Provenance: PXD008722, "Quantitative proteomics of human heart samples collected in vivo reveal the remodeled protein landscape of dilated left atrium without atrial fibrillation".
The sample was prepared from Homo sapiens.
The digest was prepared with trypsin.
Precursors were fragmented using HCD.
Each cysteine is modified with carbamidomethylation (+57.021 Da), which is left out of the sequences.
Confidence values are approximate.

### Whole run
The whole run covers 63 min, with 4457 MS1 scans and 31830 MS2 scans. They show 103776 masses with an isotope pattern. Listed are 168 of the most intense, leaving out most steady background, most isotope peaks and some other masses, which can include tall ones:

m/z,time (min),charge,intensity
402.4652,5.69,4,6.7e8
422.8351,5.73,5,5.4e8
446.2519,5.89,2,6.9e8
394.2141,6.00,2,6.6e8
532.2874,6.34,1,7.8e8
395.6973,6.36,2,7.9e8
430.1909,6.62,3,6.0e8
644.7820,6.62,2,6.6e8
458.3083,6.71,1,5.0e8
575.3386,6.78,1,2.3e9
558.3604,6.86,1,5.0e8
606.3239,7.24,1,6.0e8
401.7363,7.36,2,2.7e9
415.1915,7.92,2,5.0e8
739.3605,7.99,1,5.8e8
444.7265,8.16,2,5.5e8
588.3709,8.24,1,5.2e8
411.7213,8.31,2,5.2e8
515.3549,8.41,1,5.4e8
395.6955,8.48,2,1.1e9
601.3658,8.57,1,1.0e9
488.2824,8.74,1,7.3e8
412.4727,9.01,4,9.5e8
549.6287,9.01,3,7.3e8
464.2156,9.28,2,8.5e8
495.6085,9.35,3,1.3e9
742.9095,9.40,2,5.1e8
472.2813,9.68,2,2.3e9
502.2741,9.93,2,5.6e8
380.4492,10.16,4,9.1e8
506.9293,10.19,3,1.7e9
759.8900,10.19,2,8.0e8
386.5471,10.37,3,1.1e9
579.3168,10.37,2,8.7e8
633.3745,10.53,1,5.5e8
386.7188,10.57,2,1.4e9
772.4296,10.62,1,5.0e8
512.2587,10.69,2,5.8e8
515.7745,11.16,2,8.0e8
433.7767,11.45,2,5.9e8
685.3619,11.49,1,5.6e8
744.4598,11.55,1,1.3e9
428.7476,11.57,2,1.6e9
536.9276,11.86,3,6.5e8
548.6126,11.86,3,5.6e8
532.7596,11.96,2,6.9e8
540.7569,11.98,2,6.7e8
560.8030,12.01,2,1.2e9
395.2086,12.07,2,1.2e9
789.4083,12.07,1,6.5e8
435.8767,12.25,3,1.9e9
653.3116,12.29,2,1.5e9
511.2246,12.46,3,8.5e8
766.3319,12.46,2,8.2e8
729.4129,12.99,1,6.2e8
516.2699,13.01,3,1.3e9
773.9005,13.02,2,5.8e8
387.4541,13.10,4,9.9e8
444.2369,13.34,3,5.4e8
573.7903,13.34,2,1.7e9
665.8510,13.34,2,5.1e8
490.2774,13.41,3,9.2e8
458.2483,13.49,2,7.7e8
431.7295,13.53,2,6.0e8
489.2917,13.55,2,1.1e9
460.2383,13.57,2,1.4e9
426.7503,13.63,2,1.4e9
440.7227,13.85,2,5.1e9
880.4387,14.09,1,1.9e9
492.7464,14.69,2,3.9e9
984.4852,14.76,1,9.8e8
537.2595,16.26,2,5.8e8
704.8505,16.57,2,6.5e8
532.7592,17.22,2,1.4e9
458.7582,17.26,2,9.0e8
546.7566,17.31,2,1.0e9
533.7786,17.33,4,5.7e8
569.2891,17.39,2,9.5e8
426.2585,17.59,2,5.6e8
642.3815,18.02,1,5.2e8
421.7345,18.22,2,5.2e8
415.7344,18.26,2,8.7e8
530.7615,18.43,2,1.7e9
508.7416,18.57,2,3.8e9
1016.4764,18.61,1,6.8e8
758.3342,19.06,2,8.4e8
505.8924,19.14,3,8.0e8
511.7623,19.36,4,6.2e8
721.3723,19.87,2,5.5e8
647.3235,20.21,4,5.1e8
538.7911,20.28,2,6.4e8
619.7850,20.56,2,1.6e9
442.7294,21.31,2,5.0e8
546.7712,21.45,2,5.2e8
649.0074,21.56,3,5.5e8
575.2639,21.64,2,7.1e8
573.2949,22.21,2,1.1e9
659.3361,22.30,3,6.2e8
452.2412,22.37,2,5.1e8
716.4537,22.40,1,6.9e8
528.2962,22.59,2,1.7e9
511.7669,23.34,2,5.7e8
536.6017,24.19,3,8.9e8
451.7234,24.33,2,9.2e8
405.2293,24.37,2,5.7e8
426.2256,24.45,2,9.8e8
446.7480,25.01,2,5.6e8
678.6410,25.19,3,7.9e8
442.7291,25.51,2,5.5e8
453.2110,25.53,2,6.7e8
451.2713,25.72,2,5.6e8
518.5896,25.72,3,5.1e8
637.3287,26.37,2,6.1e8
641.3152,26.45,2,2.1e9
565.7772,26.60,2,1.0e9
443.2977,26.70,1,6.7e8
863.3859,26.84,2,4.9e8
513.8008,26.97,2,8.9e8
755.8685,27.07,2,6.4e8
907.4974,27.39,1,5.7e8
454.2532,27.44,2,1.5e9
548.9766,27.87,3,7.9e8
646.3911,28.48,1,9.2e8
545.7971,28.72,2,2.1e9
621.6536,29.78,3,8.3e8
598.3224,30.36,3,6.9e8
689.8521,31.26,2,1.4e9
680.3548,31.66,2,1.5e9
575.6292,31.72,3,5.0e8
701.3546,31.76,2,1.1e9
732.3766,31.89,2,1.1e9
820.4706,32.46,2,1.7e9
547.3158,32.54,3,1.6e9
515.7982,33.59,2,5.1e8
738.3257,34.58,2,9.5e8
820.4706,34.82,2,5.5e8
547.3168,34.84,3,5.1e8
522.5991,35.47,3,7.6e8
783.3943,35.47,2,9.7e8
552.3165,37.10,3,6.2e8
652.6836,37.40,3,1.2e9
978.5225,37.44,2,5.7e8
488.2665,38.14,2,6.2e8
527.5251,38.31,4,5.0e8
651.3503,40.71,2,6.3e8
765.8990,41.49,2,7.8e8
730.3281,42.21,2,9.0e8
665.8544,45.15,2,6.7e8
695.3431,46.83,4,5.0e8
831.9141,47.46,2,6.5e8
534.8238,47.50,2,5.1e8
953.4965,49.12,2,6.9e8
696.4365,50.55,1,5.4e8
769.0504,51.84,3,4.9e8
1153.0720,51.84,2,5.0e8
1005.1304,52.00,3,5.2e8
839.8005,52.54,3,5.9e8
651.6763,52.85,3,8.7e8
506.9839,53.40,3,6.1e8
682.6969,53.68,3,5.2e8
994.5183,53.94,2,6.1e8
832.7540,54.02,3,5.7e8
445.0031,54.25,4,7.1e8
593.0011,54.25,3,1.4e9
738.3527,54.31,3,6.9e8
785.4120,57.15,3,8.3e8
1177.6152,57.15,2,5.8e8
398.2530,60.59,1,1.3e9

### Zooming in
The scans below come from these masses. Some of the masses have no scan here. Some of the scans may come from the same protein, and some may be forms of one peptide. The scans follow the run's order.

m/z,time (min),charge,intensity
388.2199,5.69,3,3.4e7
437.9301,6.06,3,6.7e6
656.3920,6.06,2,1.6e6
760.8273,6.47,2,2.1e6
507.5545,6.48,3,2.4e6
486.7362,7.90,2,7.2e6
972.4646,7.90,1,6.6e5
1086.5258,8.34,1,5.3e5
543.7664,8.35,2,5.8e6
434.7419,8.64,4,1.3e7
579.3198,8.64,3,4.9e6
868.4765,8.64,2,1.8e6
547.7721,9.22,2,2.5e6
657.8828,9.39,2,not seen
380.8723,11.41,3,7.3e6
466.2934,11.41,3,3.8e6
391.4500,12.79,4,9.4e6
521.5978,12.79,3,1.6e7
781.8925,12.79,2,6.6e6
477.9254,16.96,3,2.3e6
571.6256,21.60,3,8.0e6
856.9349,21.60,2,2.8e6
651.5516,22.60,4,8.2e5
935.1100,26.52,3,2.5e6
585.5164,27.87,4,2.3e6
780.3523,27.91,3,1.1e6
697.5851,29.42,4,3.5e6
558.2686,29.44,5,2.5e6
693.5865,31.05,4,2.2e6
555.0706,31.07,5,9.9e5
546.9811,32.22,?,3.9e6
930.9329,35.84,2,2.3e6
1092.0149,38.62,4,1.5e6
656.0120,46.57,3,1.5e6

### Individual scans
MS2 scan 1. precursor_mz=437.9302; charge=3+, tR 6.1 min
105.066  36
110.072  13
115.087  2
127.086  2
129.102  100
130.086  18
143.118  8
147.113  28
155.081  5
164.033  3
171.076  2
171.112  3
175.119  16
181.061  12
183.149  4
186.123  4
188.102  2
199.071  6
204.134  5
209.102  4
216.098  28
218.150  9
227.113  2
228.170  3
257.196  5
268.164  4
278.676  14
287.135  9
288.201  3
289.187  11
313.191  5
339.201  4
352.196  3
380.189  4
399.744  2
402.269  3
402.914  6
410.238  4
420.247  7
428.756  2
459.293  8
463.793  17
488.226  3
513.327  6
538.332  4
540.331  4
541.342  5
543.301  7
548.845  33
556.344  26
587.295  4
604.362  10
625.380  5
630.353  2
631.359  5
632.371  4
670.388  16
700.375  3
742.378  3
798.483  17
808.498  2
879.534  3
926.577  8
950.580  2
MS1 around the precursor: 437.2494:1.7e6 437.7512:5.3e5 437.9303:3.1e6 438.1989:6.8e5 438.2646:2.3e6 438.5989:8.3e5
Possible peptides:
1. SQAVKKNPGIAAK 99%
Fragment ions: 127.086 int(PG-CO); 129.102 y1-H2O; 130.086 y1-NH3; 143.118 int(AV-CO); 147.113 y1; 155.081 int(PG); 171.112 int(AV); 188.102 a2; 199.071 b2-NH3; 216.098 b2; 218.150 y2; 228.170 int(VK); 257.196 int(KK); 268.164 int(PGI); 278.676 y6(2+); 287.135 b3; 289.187 y3; 339.201 int(PGIA); 399.744 y8(2+); 402.269 y4; 410.238 int(PGIAA); 459.293 y5; 463.793 y9(2+); 513.327 y10(2+); 540.331 y11-NH3(2+); 548.845 y11(2+); 556.344 y6; 604.362 y12-NH3(2+); 670.388 y7; 798.483 y8; 926.577 y9

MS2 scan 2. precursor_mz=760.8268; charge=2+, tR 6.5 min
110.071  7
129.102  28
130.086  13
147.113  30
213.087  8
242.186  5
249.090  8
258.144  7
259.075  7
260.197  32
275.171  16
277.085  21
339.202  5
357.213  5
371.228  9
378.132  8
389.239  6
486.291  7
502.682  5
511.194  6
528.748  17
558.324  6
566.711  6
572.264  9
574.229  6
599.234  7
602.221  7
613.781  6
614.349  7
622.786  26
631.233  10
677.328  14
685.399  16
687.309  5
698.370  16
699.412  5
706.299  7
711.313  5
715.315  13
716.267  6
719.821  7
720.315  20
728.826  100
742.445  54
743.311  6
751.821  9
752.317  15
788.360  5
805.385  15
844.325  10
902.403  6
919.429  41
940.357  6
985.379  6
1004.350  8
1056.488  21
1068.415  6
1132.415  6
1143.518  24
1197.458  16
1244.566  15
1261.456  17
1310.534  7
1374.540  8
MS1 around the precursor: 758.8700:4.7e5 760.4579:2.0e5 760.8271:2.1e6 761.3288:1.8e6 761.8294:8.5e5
Possible peptides:
1. M[Oxidation]ETSHNQCQELK 99%
Fragment ions: 110.071 Imm-H; 129.102 y1-H2O; 130.086 y1-NH3; 147.113 y1; 213.087 b2-CH4SO; 242.186 y2-H2O; 249.090 a2; 259.075 b2-H2O; 260.197 y2; 277.085 b2; 371.228 y3-H2O; 378.132 b3; 389.239 y3; 502.682 b8(2+); 528.748 y8(2+); 566.711 b9(2+); 572.264 y9(2+); 574.229 a5; 602.221 b5; 613.781 y10-H2O(2+); 622.786 y10(2+); 631.233 b10(2+); 677.328 y5; 687.309 y11(2+); 716.267 b6; 728.826 precursor-CH4SO(2+); 751.821 precursor-H2O(2+); 752.317 precursor-NH3(2+); 788.360 y6-NH3; 805.385 y6; 844.325 b7; 902.403 y7-NH3; 919.429 y7; 940.357 b8-CH4SO; 1004.350 b8; 1056.488 y8; 1068.415 b9-CH4SO; 1132.415 b9; 1143.518 y9; 1197.458 b10-CH4SO; 1244.566 y10; 1261.456 b10; 1310.534 b11-CH4SO; 1374.540 b11

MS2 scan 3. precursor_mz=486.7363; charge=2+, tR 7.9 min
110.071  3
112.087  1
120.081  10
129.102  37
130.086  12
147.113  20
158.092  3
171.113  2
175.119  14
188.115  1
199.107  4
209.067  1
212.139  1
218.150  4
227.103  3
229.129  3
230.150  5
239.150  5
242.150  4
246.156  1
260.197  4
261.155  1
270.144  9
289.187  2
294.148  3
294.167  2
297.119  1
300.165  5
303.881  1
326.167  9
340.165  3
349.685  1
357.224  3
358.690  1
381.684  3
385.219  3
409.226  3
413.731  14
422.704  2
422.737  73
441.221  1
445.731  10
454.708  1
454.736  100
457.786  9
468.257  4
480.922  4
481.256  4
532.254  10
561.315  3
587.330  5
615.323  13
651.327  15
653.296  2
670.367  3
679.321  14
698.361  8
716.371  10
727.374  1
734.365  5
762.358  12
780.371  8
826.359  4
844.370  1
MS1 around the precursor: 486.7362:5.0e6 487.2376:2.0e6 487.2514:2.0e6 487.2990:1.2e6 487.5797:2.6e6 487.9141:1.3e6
Possible peptides:
1. VREM[Oxidation]FM[Oxidation]K 98%
Fragment ions: 112.087 Imm-R-NH3; 120.081 Imm-F; 129.102 y1-H2O; 130.086 y1-NH3; 147.113 y1; 230.150 y2-CH4SO; 239.150 b2-NH3; 294.148 y2; 340.165 b5(2+); 357.224 a3; 385.219 b3; 441.221 y3; 454.736 precursor-CH4SO(2+); 468.257 b4-CH4SO; 532.254 b4; 615.323 b5-CH4SO; 651.327 a5; 653.296 y5-CH4SO; 679.321 b5; 762.358 b6-CH4SO; 826.359 b6

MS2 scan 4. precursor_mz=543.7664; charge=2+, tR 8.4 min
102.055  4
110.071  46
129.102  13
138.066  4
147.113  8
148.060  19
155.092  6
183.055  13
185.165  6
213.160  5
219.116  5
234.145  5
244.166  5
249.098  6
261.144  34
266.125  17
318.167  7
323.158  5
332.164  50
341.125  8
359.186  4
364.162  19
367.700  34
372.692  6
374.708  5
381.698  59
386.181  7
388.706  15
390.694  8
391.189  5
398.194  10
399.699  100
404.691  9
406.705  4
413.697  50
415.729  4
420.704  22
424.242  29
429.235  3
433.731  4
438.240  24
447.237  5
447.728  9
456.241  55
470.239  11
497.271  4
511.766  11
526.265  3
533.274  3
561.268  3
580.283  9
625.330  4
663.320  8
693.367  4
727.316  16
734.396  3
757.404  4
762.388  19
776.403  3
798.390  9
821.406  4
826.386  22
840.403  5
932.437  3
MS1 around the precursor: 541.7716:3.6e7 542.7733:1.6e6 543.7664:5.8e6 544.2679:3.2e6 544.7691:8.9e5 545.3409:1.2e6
Possible peptides:
1. HQKGEM[Oxidation]VLE 99%
Fragment ions: 102.055 Imm-E; 110.071 Imm-H; 148.060 y1; 249.098 b2-NH3; 261.144 y2; 266.125 b2; 364.162 b6(2+); 404.691 b7-H2O(2+); 413.697 b7(2+); 470.239 b8(2+); 511.766 precursor-CH4SO(2+); 580.283 b5; 663.320 b6-CH4SO; 727.316 b6; 757.404 y7-CH4SO; 762.388 b7-CH4SO; 798.390 a7; 821.406 y7; 826.386 b7; 932.437 y8-NH3

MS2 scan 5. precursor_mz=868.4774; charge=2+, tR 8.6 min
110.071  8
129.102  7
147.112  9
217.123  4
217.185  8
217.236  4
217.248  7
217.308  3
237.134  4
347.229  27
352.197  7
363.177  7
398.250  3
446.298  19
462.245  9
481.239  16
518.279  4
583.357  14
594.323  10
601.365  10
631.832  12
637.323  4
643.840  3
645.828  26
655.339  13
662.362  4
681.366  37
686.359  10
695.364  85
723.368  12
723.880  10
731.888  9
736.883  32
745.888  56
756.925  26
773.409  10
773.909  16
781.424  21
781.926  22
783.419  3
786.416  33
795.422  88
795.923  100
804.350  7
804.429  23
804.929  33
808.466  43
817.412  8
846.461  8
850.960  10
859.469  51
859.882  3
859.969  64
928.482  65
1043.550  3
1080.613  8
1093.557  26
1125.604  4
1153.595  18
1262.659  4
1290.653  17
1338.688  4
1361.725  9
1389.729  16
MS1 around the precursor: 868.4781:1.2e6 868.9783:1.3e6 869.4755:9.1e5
Possible peptides:
1. AVAREESGKPGAHVTVK 99%
Fragment ions: 110.071 Imm-H; 129.102 y1-H2O; 147.112 y1; 237.134 int(HV); 347.229 y3; 363.177 int(PGAH); 398.250 b4; 446.298 y4; 462.245 int(PGAHV); 583.357 y5; 637.323 b13-NH3(2+); 645.828 b13(2+); 686.359 b14-H2O(2+); 695.364 b14(2+); 736.883 b15-H2O(2+); 745.888 b15(2+); 783.419 y15(2+); 786.416 b16-H2O(2+); 795.422 b16(2+); 795.923 b16(2+) isotope; 808.466 y8; 859.469 precursor-H2O(2+); 859.969 precursor-NH3(2+); 928.482 b9; 1080.613 y11; 1125.604 a12; 1153.595 b12; 1262.659 a13; 1290.653 b13; 1338.688 y13; 1361.725 a14; 1389.729 b14

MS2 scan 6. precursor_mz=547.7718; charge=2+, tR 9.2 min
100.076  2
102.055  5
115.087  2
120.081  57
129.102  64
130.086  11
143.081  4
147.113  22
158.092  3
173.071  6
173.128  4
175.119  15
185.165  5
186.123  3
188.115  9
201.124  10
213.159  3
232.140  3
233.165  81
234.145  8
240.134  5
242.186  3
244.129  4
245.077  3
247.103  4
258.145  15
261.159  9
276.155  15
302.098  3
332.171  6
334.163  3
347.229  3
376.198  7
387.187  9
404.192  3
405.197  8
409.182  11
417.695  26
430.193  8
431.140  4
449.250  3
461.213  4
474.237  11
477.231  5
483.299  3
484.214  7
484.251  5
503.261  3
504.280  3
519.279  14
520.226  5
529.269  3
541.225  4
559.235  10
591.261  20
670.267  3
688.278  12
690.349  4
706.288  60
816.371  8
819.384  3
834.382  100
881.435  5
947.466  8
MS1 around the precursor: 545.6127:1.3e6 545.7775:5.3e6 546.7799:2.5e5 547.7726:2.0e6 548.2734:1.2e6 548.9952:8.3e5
Possible peptides:
1. FIKDADEEK 99%
Fragment ions: 102.055 Imm-E; 120.081 Imm-F; 129.102 y1-H2O; 130.086 y1-NH3; 147.113 y1; 233.165 a2; 242.186 int(IK); 244.129 b4-NH3(2+); 245.077 int(DE); 258.145 y2-H2O; 261.159 b2; 276.155 y2; 302.098 int(DAD); 387.187 y3-H2O; 405.197 y3; 409.182 y7-NH3(2+); 417.695 y7(2+); 430.193 int(KDAD); 431.140 int(DADE); 474.237 y8(2+); 504.280 b4; 520.226 y4; 591.261 y5; 688.278 y6-H2O; 690.349 b6; 706.288 y6; 816.371 y7-H2O; 819.384 b7; 834.382 y7; 947.466 y8

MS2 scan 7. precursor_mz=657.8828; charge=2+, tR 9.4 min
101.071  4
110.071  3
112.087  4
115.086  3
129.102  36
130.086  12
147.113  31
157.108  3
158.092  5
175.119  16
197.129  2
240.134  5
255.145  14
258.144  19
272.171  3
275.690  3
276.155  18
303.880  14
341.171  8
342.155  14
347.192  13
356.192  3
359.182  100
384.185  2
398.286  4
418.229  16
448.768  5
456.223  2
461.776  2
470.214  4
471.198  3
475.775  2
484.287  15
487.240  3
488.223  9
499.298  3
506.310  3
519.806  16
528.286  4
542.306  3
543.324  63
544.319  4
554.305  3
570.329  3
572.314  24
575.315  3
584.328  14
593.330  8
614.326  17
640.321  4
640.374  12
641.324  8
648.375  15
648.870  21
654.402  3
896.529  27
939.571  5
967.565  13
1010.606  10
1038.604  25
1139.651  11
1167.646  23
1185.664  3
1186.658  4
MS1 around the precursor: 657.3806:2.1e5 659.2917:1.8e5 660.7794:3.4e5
Possible peptides:
1. KLRQQLEAAEK with an M+1 precursor 99%
Fragment ions: 101.071 Imm-Q; 112.087 Imm-R-NH3; 129.102 y1-H2O; 130.086 y1-NH3; 147.113 y1; 258.144 y2-H2O; 276.155 y2; 347.192 y3; 398.286 b3; 418.229 y4; 448.768 b7(2+); 475.775 b8-NH3(2+); 484.287 b8(2+); 519.806 b9(2+); 584.328 b10(2+); 593.330 y10(2+); 648.375 precursor-H2O(2+); 648.870 precursor-NH3(2+); 654.402 b5; 896.529 b7; 939.571 a8; 967.565 b8; 1010.606 a9; 1038.604 b9; 1139.651 a10; 1167.646 b10; 1185.664 y10; 1186.658 y10 isotope

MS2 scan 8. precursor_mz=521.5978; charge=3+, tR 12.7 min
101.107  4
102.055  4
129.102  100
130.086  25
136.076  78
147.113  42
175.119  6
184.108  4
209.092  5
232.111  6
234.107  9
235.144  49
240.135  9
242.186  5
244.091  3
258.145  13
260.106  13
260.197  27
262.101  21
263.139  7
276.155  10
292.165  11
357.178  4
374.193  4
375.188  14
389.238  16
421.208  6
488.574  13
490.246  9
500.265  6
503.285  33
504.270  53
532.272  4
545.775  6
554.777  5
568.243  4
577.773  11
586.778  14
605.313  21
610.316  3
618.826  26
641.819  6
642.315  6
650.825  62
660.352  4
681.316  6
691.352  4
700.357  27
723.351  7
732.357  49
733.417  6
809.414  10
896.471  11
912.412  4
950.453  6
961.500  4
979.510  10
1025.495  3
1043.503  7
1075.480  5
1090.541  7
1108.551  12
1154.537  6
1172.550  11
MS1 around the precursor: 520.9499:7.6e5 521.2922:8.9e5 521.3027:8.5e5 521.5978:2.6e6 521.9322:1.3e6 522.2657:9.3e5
Possible peptides:
1. VYKEM[Oxidation]YKTDLEK 99%
Fragment ions: 101.107 Imm-K; 102.055 Imm-E; 129.102 y1-H2O; 130.086 y1-NH3; 136.076 Imm-Y; 147.113 y1; 235.144 a2; 258.145 y2-H2O; 263.139 b2; 276.155 y2; 292.165 int(YK); 389.238 y3; 421.208 int(YKE); 488.574 y11(3+); 500.265 precursor-CH4SO(3+); 504.270 y4; 554.777 y9-CH4SO(2+); 568.243 int(YKEM[Oxidation]); 577.773 y9-H2O(2+); 586.778 y9(2+); 605.313 y5; 618.826 y10-CH4SO(2+); 641.819 y10-H2O(2+); 642.315 y10-NH3(2+); 650.825 y10(2+); 700.357 y11-CH4SO(2+); 723.351 y11-H2O(2+); 732.357 y11(2+); 896.471 y7; 979.510 y8-CH4SO; 1025.495 y8-H2O; 1043.503 y8; 1108.551 y9-CH4SO; 1154.537 y9-H2O; 1172.550 y9

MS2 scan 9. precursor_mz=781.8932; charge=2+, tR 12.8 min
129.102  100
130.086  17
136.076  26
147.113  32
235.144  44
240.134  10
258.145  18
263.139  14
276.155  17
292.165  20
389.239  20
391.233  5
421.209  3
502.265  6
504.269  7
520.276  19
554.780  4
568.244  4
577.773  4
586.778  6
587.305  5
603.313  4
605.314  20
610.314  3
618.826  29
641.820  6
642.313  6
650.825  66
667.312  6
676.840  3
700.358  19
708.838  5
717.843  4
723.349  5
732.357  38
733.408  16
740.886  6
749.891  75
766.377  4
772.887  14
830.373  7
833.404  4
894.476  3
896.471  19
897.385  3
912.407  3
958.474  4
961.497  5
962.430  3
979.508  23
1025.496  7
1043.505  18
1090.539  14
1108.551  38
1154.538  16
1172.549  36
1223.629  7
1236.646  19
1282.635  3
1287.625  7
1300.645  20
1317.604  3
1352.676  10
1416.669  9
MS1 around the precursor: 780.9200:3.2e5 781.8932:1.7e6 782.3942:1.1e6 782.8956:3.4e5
Same neutral mass as scan 8, in a different charge state and at about the same time. Shared peaks include scan 8's y4, y5, y7, y8, y9, y9(2+), y10(2+) and y11(2+).
Possible peptides:
1. VYKEM[Oxidation]YKTDLEK 99%
Fragment ions: 129.102 y1-H2O; 130.086 y1-NH3; 136.076 Imm-Y; 147.113 y1; 235.144 a2; 258.145 y2-H2O; 263.139 b2; 276.155 y2; 292.165 int(YK); 389.239 y3; 391.233 b3; 421.209 int(YKE); 502.265 b4-H2O; 504.269 y4; 520.276 b4; 554.780 y9-CH4SO(2+); 568.244 int(YKEM[Oxidation]); 577.773 y9-H2O(2+); 586.778 y9(2+); 587.305 y5-H2O; 603.313 b5-CH4SO; 605.314 y5; 618.826 y10-CH4SO(2+); 641.820 y10-H2O(2+); 642.313 y10-NH3(2+); 650.825 y10(2+); 667.312 b5; 700.358 y11-CH4SO(2+); 708.838 b11(2+); 723.349 y11-H2O(2+); 732.357 y11(2+); 733.408 y6; 749.891 precursor-CH4SO(2+); 766.377 b6-CH4SO; 772.887 precursor-H2O(2+); 830.373 b6; 894.476 b7-CH4SO; 896.471 y7; 958.474 b7; 979.508 y8-CH4SO; 1025.496 y8-H2O; 1043.505 y8; 1108.551 y9-CH4SO; 1154.538 y9-H2O; 1172.549 y9; 1223.629 b10-CH4SO; 1236.646 y10-CH4SO; 1282.635 y10-H2O; 1287.625 b10; 1300.645 y10; 1352.676 b11-CH4SO; 1416.669 b11

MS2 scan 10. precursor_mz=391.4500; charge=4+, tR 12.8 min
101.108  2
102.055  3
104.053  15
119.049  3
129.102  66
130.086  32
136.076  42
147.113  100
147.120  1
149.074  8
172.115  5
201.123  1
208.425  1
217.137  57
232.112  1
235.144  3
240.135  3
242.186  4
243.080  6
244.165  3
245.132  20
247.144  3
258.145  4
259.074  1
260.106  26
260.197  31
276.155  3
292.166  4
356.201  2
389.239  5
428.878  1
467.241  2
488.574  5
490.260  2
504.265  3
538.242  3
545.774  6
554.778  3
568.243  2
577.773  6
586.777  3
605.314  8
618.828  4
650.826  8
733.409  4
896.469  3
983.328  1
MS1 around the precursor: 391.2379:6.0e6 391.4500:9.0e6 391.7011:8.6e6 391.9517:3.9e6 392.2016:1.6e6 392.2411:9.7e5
Same neutral mass as scan 8, in a different charge state and at about the same time. The peaks in common include scan 8's y2, y3, y4, y5, y7, y9(2+), y10(2+) and y11(3+).
Possible peptides:
1. VYKEM[Oxidation]YKTDLEK 99%
Fragment ions: 101.108 Imm-K; 102.055 Imm-E; 104.053 Imm-M; 129.102 y1-H2O; 130.086 y1-NH3; 136.076 Imm-Y; 147.113 y1; 235.144 a2; 245.132 b2-H2O; 258.145 y2-H2O; 276.155 y2; 292.166 int(YK); 389.239 y3; 488.574 y11(3+); 504.265 y4; 554.778 y9-CH4SO(2+); 568.243 int(YKEM[Oxidation]); 577.773 y9-H2O(2+); 586.777 y9(2+); 605.314 y5; 618.828 y10-CH4SO(2+); 650.826 y10(2+); 733.409 y6; 896.469 y7

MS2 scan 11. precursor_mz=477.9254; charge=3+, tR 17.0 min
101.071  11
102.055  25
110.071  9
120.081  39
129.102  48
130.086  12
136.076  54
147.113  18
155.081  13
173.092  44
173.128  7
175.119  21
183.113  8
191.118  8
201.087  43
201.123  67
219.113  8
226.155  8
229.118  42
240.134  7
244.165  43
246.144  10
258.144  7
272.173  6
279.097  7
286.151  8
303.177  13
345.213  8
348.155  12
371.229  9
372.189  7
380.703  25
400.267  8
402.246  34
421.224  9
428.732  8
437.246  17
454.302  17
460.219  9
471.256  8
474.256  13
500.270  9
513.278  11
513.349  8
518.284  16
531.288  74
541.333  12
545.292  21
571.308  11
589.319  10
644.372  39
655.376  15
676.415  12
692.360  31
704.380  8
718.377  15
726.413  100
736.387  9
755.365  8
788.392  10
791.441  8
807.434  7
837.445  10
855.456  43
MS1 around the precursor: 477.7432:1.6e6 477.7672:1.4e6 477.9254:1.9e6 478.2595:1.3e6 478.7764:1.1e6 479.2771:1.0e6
Possible peptides:
1. [Gln->pyro-Glu]-QKKQEYLEVQR 99%
Fragment ions: 101.071 Imm-Q; 102.055 Imm-E; 136.076 Imm-Y; 175.119 y1; 240.134 b2; 286.151 y2-NH3; 303.177 y2; 402.246 y3; 513.278 y4-H2O; 531.288 y4; 644.372 y5; 788.392 b6; 807.434 y6

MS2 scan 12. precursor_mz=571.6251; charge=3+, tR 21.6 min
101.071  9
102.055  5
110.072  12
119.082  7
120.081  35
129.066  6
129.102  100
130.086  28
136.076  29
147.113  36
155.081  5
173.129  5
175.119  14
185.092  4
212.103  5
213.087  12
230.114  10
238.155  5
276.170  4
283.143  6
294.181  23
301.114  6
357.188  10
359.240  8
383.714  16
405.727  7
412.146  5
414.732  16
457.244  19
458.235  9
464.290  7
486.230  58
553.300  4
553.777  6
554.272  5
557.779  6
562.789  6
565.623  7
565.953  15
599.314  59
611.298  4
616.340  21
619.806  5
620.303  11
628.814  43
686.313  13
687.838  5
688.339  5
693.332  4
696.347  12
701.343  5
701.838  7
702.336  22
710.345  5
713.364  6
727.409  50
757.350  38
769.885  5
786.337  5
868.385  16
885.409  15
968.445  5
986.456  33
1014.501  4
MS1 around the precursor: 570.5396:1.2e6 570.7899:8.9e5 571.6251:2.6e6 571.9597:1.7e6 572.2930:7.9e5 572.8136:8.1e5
Possible peptides:
1. RAEELKTQANDYFK 99%
Fragment ions: 101.071 Imm-Q; 102.055 Imm-E; 120.081 Imm-F; 129.102 y1-H2O; 130.086 y1-NH3; 136.076 Imm-Y; 147.113 y1; 212.103 int(TQ-H2O); 230.114 int(TQ); 276.170 y2-H2O; 294.181 y2; 301.114 int(AND); 357.188 b3; 405.727 b7-H2O(2+); 414.732 b7(2+); 457.244 y3; 458.235 a4; 486.230 b4; 557.779 y9(2+); 562.789 b10-NH3(2+); 565.623 precursor-H2O(3+); 565.953 precursor-NH3(3+); 599.314 b5; 619.806 b11-H2O(2+); 620.303 b11-NH3(2+); 628.814 b11(2+); 686.313 y5; 701.343 b12-H2O(2+); 701.838 b12-NH3(2+); 710.345 b12(2+); 727.409 b6; 757.350 y6; 868.385 y7-NH3; 885.409 y7; 968.445 y8-H2O; 986.456 y8

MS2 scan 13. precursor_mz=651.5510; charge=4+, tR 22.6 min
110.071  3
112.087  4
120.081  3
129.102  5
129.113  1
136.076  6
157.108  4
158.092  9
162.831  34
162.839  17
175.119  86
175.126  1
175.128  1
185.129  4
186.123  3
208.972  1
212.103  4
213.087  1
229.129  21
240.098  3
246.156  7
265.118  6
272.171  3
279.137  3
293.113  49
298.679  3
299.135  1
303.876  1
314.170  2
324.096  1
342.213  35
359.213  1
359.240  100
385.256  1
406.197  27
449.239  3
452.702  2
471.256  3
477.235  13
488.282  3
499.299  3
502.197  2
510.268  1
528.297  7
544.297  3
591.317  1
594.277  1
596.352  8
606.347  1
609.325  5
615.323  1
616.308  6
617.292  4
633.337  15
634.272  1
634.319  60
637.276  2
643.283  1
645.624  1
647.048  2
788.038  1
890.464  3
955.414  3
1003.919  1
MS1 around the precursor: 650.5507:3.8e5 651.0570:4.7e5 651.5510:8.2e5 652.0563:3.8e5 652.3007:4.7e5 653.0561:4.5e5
Possible peptides: unassigned

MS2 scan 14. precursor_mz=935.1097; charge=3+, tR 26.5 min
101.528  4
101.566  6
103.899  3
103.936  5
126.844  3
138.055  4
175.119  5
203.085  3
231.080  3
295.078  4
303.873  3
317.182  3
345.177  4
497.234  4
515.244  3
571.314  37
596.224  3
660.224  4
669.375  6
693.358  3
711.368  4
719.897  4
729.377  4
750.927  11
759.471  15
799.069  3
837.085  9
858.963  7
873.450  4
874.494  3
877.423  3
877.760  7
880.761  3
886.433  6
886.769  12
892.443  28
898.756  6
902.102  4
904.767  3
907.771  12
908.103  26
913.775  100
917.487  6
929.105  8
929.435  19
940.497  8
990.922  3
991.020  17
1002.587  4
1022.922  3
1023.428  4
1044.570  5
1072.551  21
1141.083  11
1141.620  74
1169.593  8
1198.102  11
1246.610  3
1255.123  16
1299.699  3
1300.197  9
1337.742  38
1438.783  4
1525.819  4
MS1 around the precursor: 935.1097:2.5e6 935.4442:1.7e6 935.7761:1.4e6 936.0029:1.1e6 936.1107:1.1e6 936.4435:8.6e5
Possible peptides:
1. M[Oxidation]M[Oxidation]NGGHYTYSENRVEKDGLILTSR 99%
Fragment ions: 175.119 y1; 231.080 b2-CH4SO; 295.078 b2; 596.224 b6-CH4SO; 660.224 b6; 750.927 y13(2+); 759.471 y7; 799.069 y21(3+); 837.085 y22(3+); 858.963 y15(2+); 874.494 y8; 913.775 precursor-CH4SO(3+); 929.105 precursor-H2O(3+); 929.435 precursor-NH3(3+); 940.497 y16(2+); 991.020 y17(2+); 1002.587 y9; 1022.922 b17(2+); 1023.428 b17(2+) isotope; 1072.551 y18(2+); 1141.083 y19(2+); 1169.593 y20(2+); 1198.102 y21(2+); 1246.610 y22-NH3(2+); 1255.123 y22(2+)

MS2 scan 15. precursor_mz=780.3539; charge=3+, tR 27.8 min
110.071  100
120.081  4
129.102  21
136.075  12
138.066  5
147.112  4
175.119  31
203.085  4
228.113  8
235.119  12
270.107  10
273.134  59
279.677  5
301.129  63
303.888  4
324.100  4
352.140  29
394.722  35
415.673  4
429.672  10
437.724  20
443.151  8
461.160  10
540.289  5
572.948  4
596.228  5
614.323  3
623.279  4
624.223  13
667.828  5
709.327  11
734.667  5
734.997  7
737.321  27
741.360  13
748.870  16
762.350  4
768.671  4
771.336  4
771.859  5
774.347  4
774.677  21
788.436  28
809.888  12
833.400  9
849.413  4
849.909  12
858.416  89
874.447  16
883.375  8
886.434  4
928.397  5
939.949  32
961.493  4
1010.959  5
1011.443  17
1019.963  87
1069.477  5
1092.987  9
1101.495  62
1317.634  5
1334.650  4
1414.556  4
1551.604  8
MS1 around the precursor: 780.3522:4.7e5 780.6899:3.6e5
Possible peptides:
1. HYCYPHFTCAVDTENIRR 99%
Fragment ions: 110.071 Imm-H; 120.081 Imm-F; 136.075 Imm-Y; 175.119 y1; 235.119 int(PH); 273.134 a2; 279.677 y4(2+); 301.129 b2; 324.100 int(YC); 352.140 b5-H2O(2+); 394.722 y6(2+); 429.672 b6(2+); 443.151 b3-H2O; 461.160 b3; 596.228 a4; 624.223 b4; 667.828 y11(2+); 734.667 y17(3+); 734.997 y17(3+) isotope; 741.360 y12(2+); 774.347 precursor-H2O(3+); 774.677 precursor-NH3(3+); 788.436 y6; 809.888 y13(2+); 849.413 y14-H2O(2+); 849.909 y14-NH3(2+); 858.416 y14(2+); 886.434 y7-NH3; 939.949 y15(2+); 1010.959 y16-H2O(2+); 1011.443 y16-NH3(2+); 1019.963 y16(2+); 1092.987 y17-NH3(2+); 1101.495 y17(2+); 1334.650 y11; 1551.604 b12

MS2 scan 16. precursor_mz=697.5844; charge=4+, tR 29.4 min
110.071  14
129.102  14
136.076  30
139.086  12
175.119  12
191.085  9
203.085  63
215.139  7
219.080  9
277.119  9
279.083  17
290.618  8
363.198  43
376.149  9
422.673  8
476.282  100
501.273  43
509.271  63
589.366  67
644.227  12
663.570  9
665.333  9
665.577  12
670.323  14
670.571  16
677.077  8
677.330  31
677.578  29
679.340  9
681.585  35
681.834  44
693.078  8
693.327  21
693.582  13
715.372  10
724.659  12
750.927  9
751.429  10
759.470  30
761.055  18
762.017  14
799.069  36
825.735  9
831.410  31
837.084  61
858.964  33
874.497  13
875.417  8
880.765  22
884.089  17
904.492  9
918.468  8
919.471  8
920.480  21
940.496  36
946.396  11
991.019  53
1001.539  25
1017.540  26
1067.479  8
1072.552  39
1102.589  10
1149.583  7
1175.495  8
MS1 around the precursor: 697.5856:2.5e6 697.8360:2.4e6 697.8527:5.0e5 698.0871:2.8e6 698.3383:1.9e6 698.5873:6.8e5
Compared with scan 14, the neutral mass is about 16.00 Da lighter. Shared peaks include scan 14's y8, y13(2+), y15(2+), y16(2+), y17(2+), y18(2+), y21(3+) and y22(3+). Moved by the same mass: scan 14's b2 to 279.083, b6 to 644.227.
Possible peptides:
1. M[Oxidation]MNGGHYTYSENRVEKDGLILTSR 55%
2. MM[Oxidation]NGGHYTYSENRVEKDGLILTSR 40%
Localization is not certain.
Fragment ions, assuming the first: 110.071 Imm-H; 136.076 Imm-Y; 175.119 y1; 215.139 int(LT); 279.083 b2; 363.198 y3; 476.282 y4; 589.366 y5; 644.227 b6; 681.585 precursor-CH4SO(4+); 681.834 precursor-CH4SO(4+) isotope; 693.078 precursor-H2O(4+); 693.327 precursor-NH3(4+); 693.582 precursor-NH3(4+) isotope; 715.372 y18(3+); 750.927 y13(2+); 751.429 y13(2+) isotope; 759.470 y7; 761.055 y19(3+); 799.069 y21(3+); 837.084 y22(3+); 858.964 y15(2+); 874.497 y8; 880.765 y23(3+); 940.496 y16(2+); 991.019 y17(2+); 1072.552 y18(2+)

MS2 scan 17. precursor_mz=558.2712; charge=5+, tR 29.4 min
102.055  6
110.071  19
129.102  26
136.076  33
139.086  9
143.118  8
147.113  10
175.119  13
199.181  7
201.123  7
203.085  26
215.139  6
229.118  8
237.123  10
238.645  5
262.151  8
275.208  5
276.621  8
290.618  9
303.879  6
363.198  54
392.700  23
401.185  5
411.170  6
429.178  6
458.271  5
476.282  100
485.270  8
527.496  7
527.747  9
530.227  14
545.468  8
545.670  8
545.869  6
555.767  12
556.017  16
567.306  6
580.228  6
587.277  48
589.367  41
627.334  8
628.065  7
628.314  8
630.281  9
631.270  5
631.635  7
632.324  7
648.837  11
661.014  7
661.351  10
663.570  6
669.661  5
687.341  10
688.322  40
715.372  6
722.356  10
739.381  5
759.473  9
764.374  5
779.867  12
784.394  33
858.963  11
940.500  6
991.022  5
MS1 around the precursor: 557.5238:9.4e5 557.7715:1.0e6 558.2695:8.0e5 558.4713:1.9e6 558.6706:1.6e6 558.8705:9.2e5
Possible peptides:
1. MM[Oxidation]NGGHYTYSENRVEKDGLILTSR 45%
2. M[Oxidation]MNGGHYTYSENRVEKDGLILTSR 40%
Localization is not certain.
Fragment ions, assuming the first: 102.055 Imm-E; 110.071 Imm-H; 136.076 Imm-Y; 175.119 y1; 238.645 y4(2+); 262.151 y2; 363.198 y3; 458.271 y4-H2O; 476.282 y4; 545.468 precursor-CH4SO(5+); 545.670 precursor-CH4SO(5+) isotope; 545.869 precursor-CH4SO(5+) 2nd isotope; 580.228 b6-CH4SO; 589.367 y5; 627.334 y16(3+); 661.014 y17(3+); 661.351 y17(3+) isotope; 715.372 y18(3+); 759.473 y7; 858.963 y15(2+); 940.500 y16(2+); 991.022 y17(2+)

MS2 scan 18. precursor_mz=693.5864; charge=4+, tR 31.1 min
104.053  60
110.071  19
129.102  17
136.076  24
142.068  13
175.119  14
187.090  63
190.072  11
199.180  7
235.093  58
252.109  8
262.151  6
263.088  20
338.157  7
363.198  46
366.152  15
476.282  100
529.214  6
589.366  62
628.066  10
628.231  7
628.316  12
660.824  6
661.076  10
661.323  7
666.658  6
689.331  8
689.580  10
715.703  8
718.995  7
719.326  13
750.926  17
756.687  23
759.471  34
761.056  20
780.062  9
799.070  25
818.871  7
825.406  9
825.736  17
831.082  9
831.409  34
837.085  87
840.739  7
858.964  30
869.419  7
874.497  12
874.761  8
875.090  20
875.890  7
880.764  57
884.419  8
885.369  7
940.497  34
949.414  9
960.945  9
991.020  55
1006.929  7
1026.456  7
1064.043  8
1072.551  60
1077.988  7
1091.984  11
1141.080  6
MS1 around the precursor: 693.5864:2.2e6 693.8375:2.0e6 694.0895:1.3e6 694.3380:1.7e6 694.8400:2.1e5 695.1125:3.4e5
Against scan 14, the neutral mass is about 31.99 Da lighter. Recurring here: scan 14's y13(2+), y15(2+), y16(2+), y17(2+), y18(2+), y19(2+), y21(3+) and y22(3+). Shifted by that mass, divided by the ion's charge: scan 14's b2 to 263.088, b6 to 628.231, b17(2+) to 1006.929.
Possible peptides:
1. MMNGGHYTYSENRVEKDGLILTSR 99%
Fragment ions: 104.053 Imm-M; 110.071 Imm-H; 136.076 Imm-Y; 175.119 y1; 235.093 a2; 252.109 int(GGH); 262.151 y2; 263.088 b2; 363.198 y3; 366.152 int(NGGH); 476.282 y4; 589.366 y5; 628.066 y22(4+); 628.231 b6; 628.316 y22(4+) isotope; 660.824 y23(4+); 661.076 y23(4+) isotope; 661.323 y23(4+) 2nd isotope; 689.331 precursor-NH3(4+); 689.580 precursor-NH3(4+) isotope; 750.926 y13(2+); 759.471 y7; 761.056 y19(3+); 780.062 y20(3+); 799.070 y21(3+); 837.085 y22(3+); 858.964 y15(2+); 874.497 y8; 880.764 y23(3+); 885.369 b15(2+); 940.497 y16(2+); 949.414 b16(2+); 991.020 y17(2+); 1006.929 b17(2+); 1064.043 y18-NH3(2+); 1072.551 y18(2+); 1091.984 b19(2+); 1141.080 y19(2+)

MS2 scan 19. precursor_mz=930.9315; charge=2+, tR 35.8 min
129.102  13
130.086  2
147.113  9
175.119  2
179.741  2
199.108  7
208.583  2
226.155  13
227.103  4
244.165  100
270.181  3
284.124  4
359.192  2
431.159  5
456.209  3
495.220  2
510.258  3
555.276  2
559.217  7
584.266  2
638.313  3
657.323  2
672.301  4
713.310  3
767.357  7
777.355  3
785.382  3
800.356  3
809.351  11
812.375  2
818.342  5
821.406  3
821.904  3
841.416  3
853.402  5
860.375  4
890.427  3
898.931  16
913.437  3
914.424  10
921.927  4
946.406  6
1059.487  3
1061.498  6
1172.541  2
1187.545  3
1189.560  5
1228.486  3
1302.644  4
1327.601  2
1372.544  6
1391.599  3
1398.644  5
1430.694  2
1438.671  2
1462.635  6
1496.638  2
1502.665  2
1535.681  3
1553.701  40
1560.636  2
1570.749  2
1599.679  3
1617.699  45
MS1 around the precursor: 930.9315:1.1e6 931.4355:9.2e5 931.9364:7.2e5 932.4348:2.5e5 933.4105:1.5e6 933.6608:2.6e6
Possible peptides: not identified

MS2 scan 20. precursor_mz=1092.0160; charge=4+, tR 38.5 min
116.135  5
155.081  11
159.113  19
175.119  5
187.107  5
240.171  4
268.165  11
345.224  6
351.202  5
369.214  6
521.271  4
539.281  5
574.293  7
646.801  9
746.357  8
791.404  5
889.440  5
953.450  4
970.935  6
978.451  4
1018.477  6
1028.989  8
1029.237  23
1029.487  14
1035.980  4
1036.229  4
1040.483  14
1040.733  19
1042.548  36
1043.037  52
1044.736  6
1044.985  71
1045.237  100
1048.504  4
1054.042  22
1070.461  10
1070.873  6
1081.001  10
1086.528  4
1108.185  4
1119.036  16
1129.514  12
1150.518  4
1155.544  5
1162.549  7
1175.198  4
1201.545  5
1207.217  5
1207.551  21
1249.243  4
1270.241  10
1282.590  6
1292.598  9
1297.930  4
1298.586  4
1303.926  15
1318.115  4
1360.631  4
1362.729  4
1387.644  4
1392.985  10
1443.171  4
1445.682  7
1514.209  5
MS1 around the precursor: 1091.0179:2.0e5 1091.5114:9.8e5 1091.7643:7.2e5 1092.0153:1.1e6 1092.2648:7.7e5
Possible peptides:
1. SVPGITSTPHPM[Oxidation]DHPSAFYSPPHNGLLTDHHESLDNDVAR with an M+3 precursor 50%
2. SVP[Oxidation]GITSTPHPMDHPSAFYSPPHNGLLTDHHESLDNDVAR with an M+3 precursor 30%
Localization is not certain.
Fragment ions, assuming the first: 159.113 a2; 175.119 y1; 187.107 b2; 345.224 y3; 574.293 y5; 646.801 y11(2+); 746.357 y20(3+); 889.440 y8; 953.450 y17(2+); 1018.477 y9; 1044.736 y38(4+); 1044.985 y38(4+) isotope; 1045.237 y38(4+) 2nd isotope; 1119.036 y20(2+); 1155.544 y10; 1162.549 y21(2+); 1207.217 y32(3+); 1207.551 y32(3+) isotope; 1292.598 y11; 1387.644 y25-H2O(2+)

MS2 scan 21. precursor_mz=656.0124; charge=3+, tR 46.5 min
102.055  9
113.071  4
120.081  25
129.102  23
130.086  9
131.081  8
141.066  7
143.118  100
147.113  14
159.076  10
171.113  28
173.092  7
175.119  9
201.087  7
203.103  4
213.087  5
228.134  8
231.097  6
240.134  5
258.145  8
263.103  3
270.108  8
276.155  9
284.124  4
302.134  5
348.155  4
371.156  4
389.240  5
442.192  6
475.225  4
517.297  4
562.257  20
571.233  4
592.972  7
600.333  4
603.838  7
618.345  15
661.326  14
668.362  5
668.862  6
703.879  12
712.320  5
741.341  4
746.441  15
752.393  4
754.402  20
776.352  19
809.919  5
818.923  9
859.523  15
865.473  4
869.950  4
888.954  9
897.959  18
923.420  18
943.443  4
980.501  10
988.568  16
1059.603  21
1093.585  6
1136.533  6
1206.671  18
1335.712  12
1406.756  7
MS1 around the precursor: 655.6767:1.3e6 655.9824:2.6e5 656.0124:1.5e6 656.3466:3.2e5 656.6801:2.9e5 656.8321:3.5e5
Possible peptides:
1. GLGTETAEFAELKTQIEK with an M+1 precursor 99%
Fragment ions: 102.055 Imm-E; 120.081 Imm-F; 129.102 y1-H2O; 130.086 y1-NH3; 131.081 int(GT-CO); 141.066 int(GT-H2O); 143.118 a2; 147.113 y1; 159.076 int(GT); 171.113 b2; 173.092 int(TA); 201.087 int(AE); 203.103 int(TE-CO); 213.087 int(TE-H2O); 228.134 b3; 231.097 int(TE); 258.145 y2-H2O; 276.155 y2; 284.124 int(ETA-H2O); 302.134 int(ETA); 348.155 int(AEF); 389.240 y3; 517.297 y4; 600.333 y5-H2O; 603.838 y10(2+); 618.345 y5; 668.362 y11(2+); 668.862 y11(2+) isotope; 703.879 y12(2+); 741.341 b8-H2O; 746.441 y6; 754.402 y13(2+); 809.919 y14-H2O(2+); 818.923 y14(2+); 859.523 y7; 888.954 y16-H2O(2+); 897.959 y16(2+); 988.568 y8; 1059.603 y9; 1206.671 y10; 1335.712 y11; 1406.756 y12

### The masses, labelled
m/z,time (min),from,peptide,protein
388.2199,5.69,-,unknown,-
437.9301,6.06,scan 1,SQAVKKNPGIAAK,PALM2AKAP2
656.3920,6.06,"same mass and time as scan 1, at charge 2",SQAVKKNPGIAAK,PALM2AKAP2
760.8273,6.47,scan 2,M[Oxidation]ETSHNQCQELK,CLIP1
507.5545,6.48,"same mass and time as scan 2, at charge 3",M[Oxidation]ETSHNQCQELK,CLIP1
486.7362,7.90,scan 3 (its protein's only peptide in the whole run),VREM[Oxidation]FM[Oxidation]K,NDUFA6 (rests on one peptide)
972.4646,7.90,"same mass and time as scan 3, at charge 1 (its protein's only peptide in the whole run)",VREM[Oxidation]FM[Oxidation]K,NDUFA6 (rests on one peptide)
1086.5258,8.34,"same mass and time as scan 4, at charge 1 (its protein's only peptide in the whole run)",HQKGEM[Oxidation]VLE,DEGS1 (rests on one peptide)
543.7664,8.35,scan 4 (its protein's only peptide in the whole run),HQKGEM[Oxidation]VLE,DEGS1 (rests on one peptide)
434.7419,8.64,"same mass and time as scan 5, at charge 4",AVAREESGKPGAHVTVK,HNRNPA2B1
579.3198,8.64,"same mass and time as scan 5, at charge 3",AVAREESGKPGAHVTVK,HNRNPA2B1
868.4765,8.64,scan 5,AVAREESGKPGAHVTVK,HNRNPA2B1
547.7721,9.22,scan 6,FIKDADEEK,CLIP1
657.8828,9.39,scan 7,KLRQQLEAAEK with an M+1 precursor,CLIP1
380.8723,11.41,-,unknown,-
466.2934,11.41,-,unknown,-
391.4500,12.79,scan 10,VYKEM[Oxidation]YKTDLEK,ANXA2 (or a close relative)
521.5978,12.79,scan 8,VYKEM[Oxidation]YKTDLEK,ANXA2 (or a close relative)
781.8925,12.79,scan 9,VYKEM[Oxidation]YKTDLEK,ANXA2 (or a close relative)
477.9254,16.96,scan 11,[Gln->pyro-Glu]-QKKQEYLEVQR,HGS
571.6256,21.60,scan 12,RAEELKTQANDYFK,PPP5C
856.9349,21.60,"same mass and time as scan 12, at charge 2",RAEELKTQANDYFK,PPP5C
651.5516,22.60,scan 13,unknown,-
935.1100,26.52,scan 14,M[Oxidation]M[Oxidation]NGGHYTYSENRVEKDGLILTSR,PARK7
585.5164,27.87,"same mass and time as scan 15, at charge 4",HYCYPHFTCAVDTENIRR,GNAS (or a close relative)
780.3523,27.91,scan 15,HYCYPHFTCAVDTENIRR,GNAS (or a close relative)
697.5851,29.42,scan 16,M[Oxidation]MNGGHYTYSENRVEKDGLILTSR (site uncertain),PARK7
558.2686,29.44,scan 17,MM[Oxidation]NGGHYTYSENRVEKDGLILTSR (site uncertain),PARK7
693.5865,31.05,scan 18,MMNGGHYTYSENRVEKDGLILTSR,PARK7
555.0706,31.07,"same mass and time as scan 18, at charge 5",MMNGGHYTYSENRVEKDGLILTSR,PARK7
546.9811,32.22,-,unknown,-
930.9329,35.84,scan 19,unknown,-
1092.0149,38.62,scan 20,SVPGITSTPHPM[Oxidation]DHPSAFYSPPHNGLLTDHHESLDNDVAR with an M+3 precursor (only a guess),"PALM2AKAP2, if the peptide is right"
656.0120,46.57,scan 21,GLGTETAEFAELKTQIEK with an M+1 precursor,CLIP1

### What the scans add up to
- Scans 2, 6, 7 and 21: 4 peptides of CAP-Gly domain-containing linker protein 1 (CLIP1, P30622). These scans cover residues 648-665, 792-802, 1015-1026 and 1220-1228 of its 1438 residues.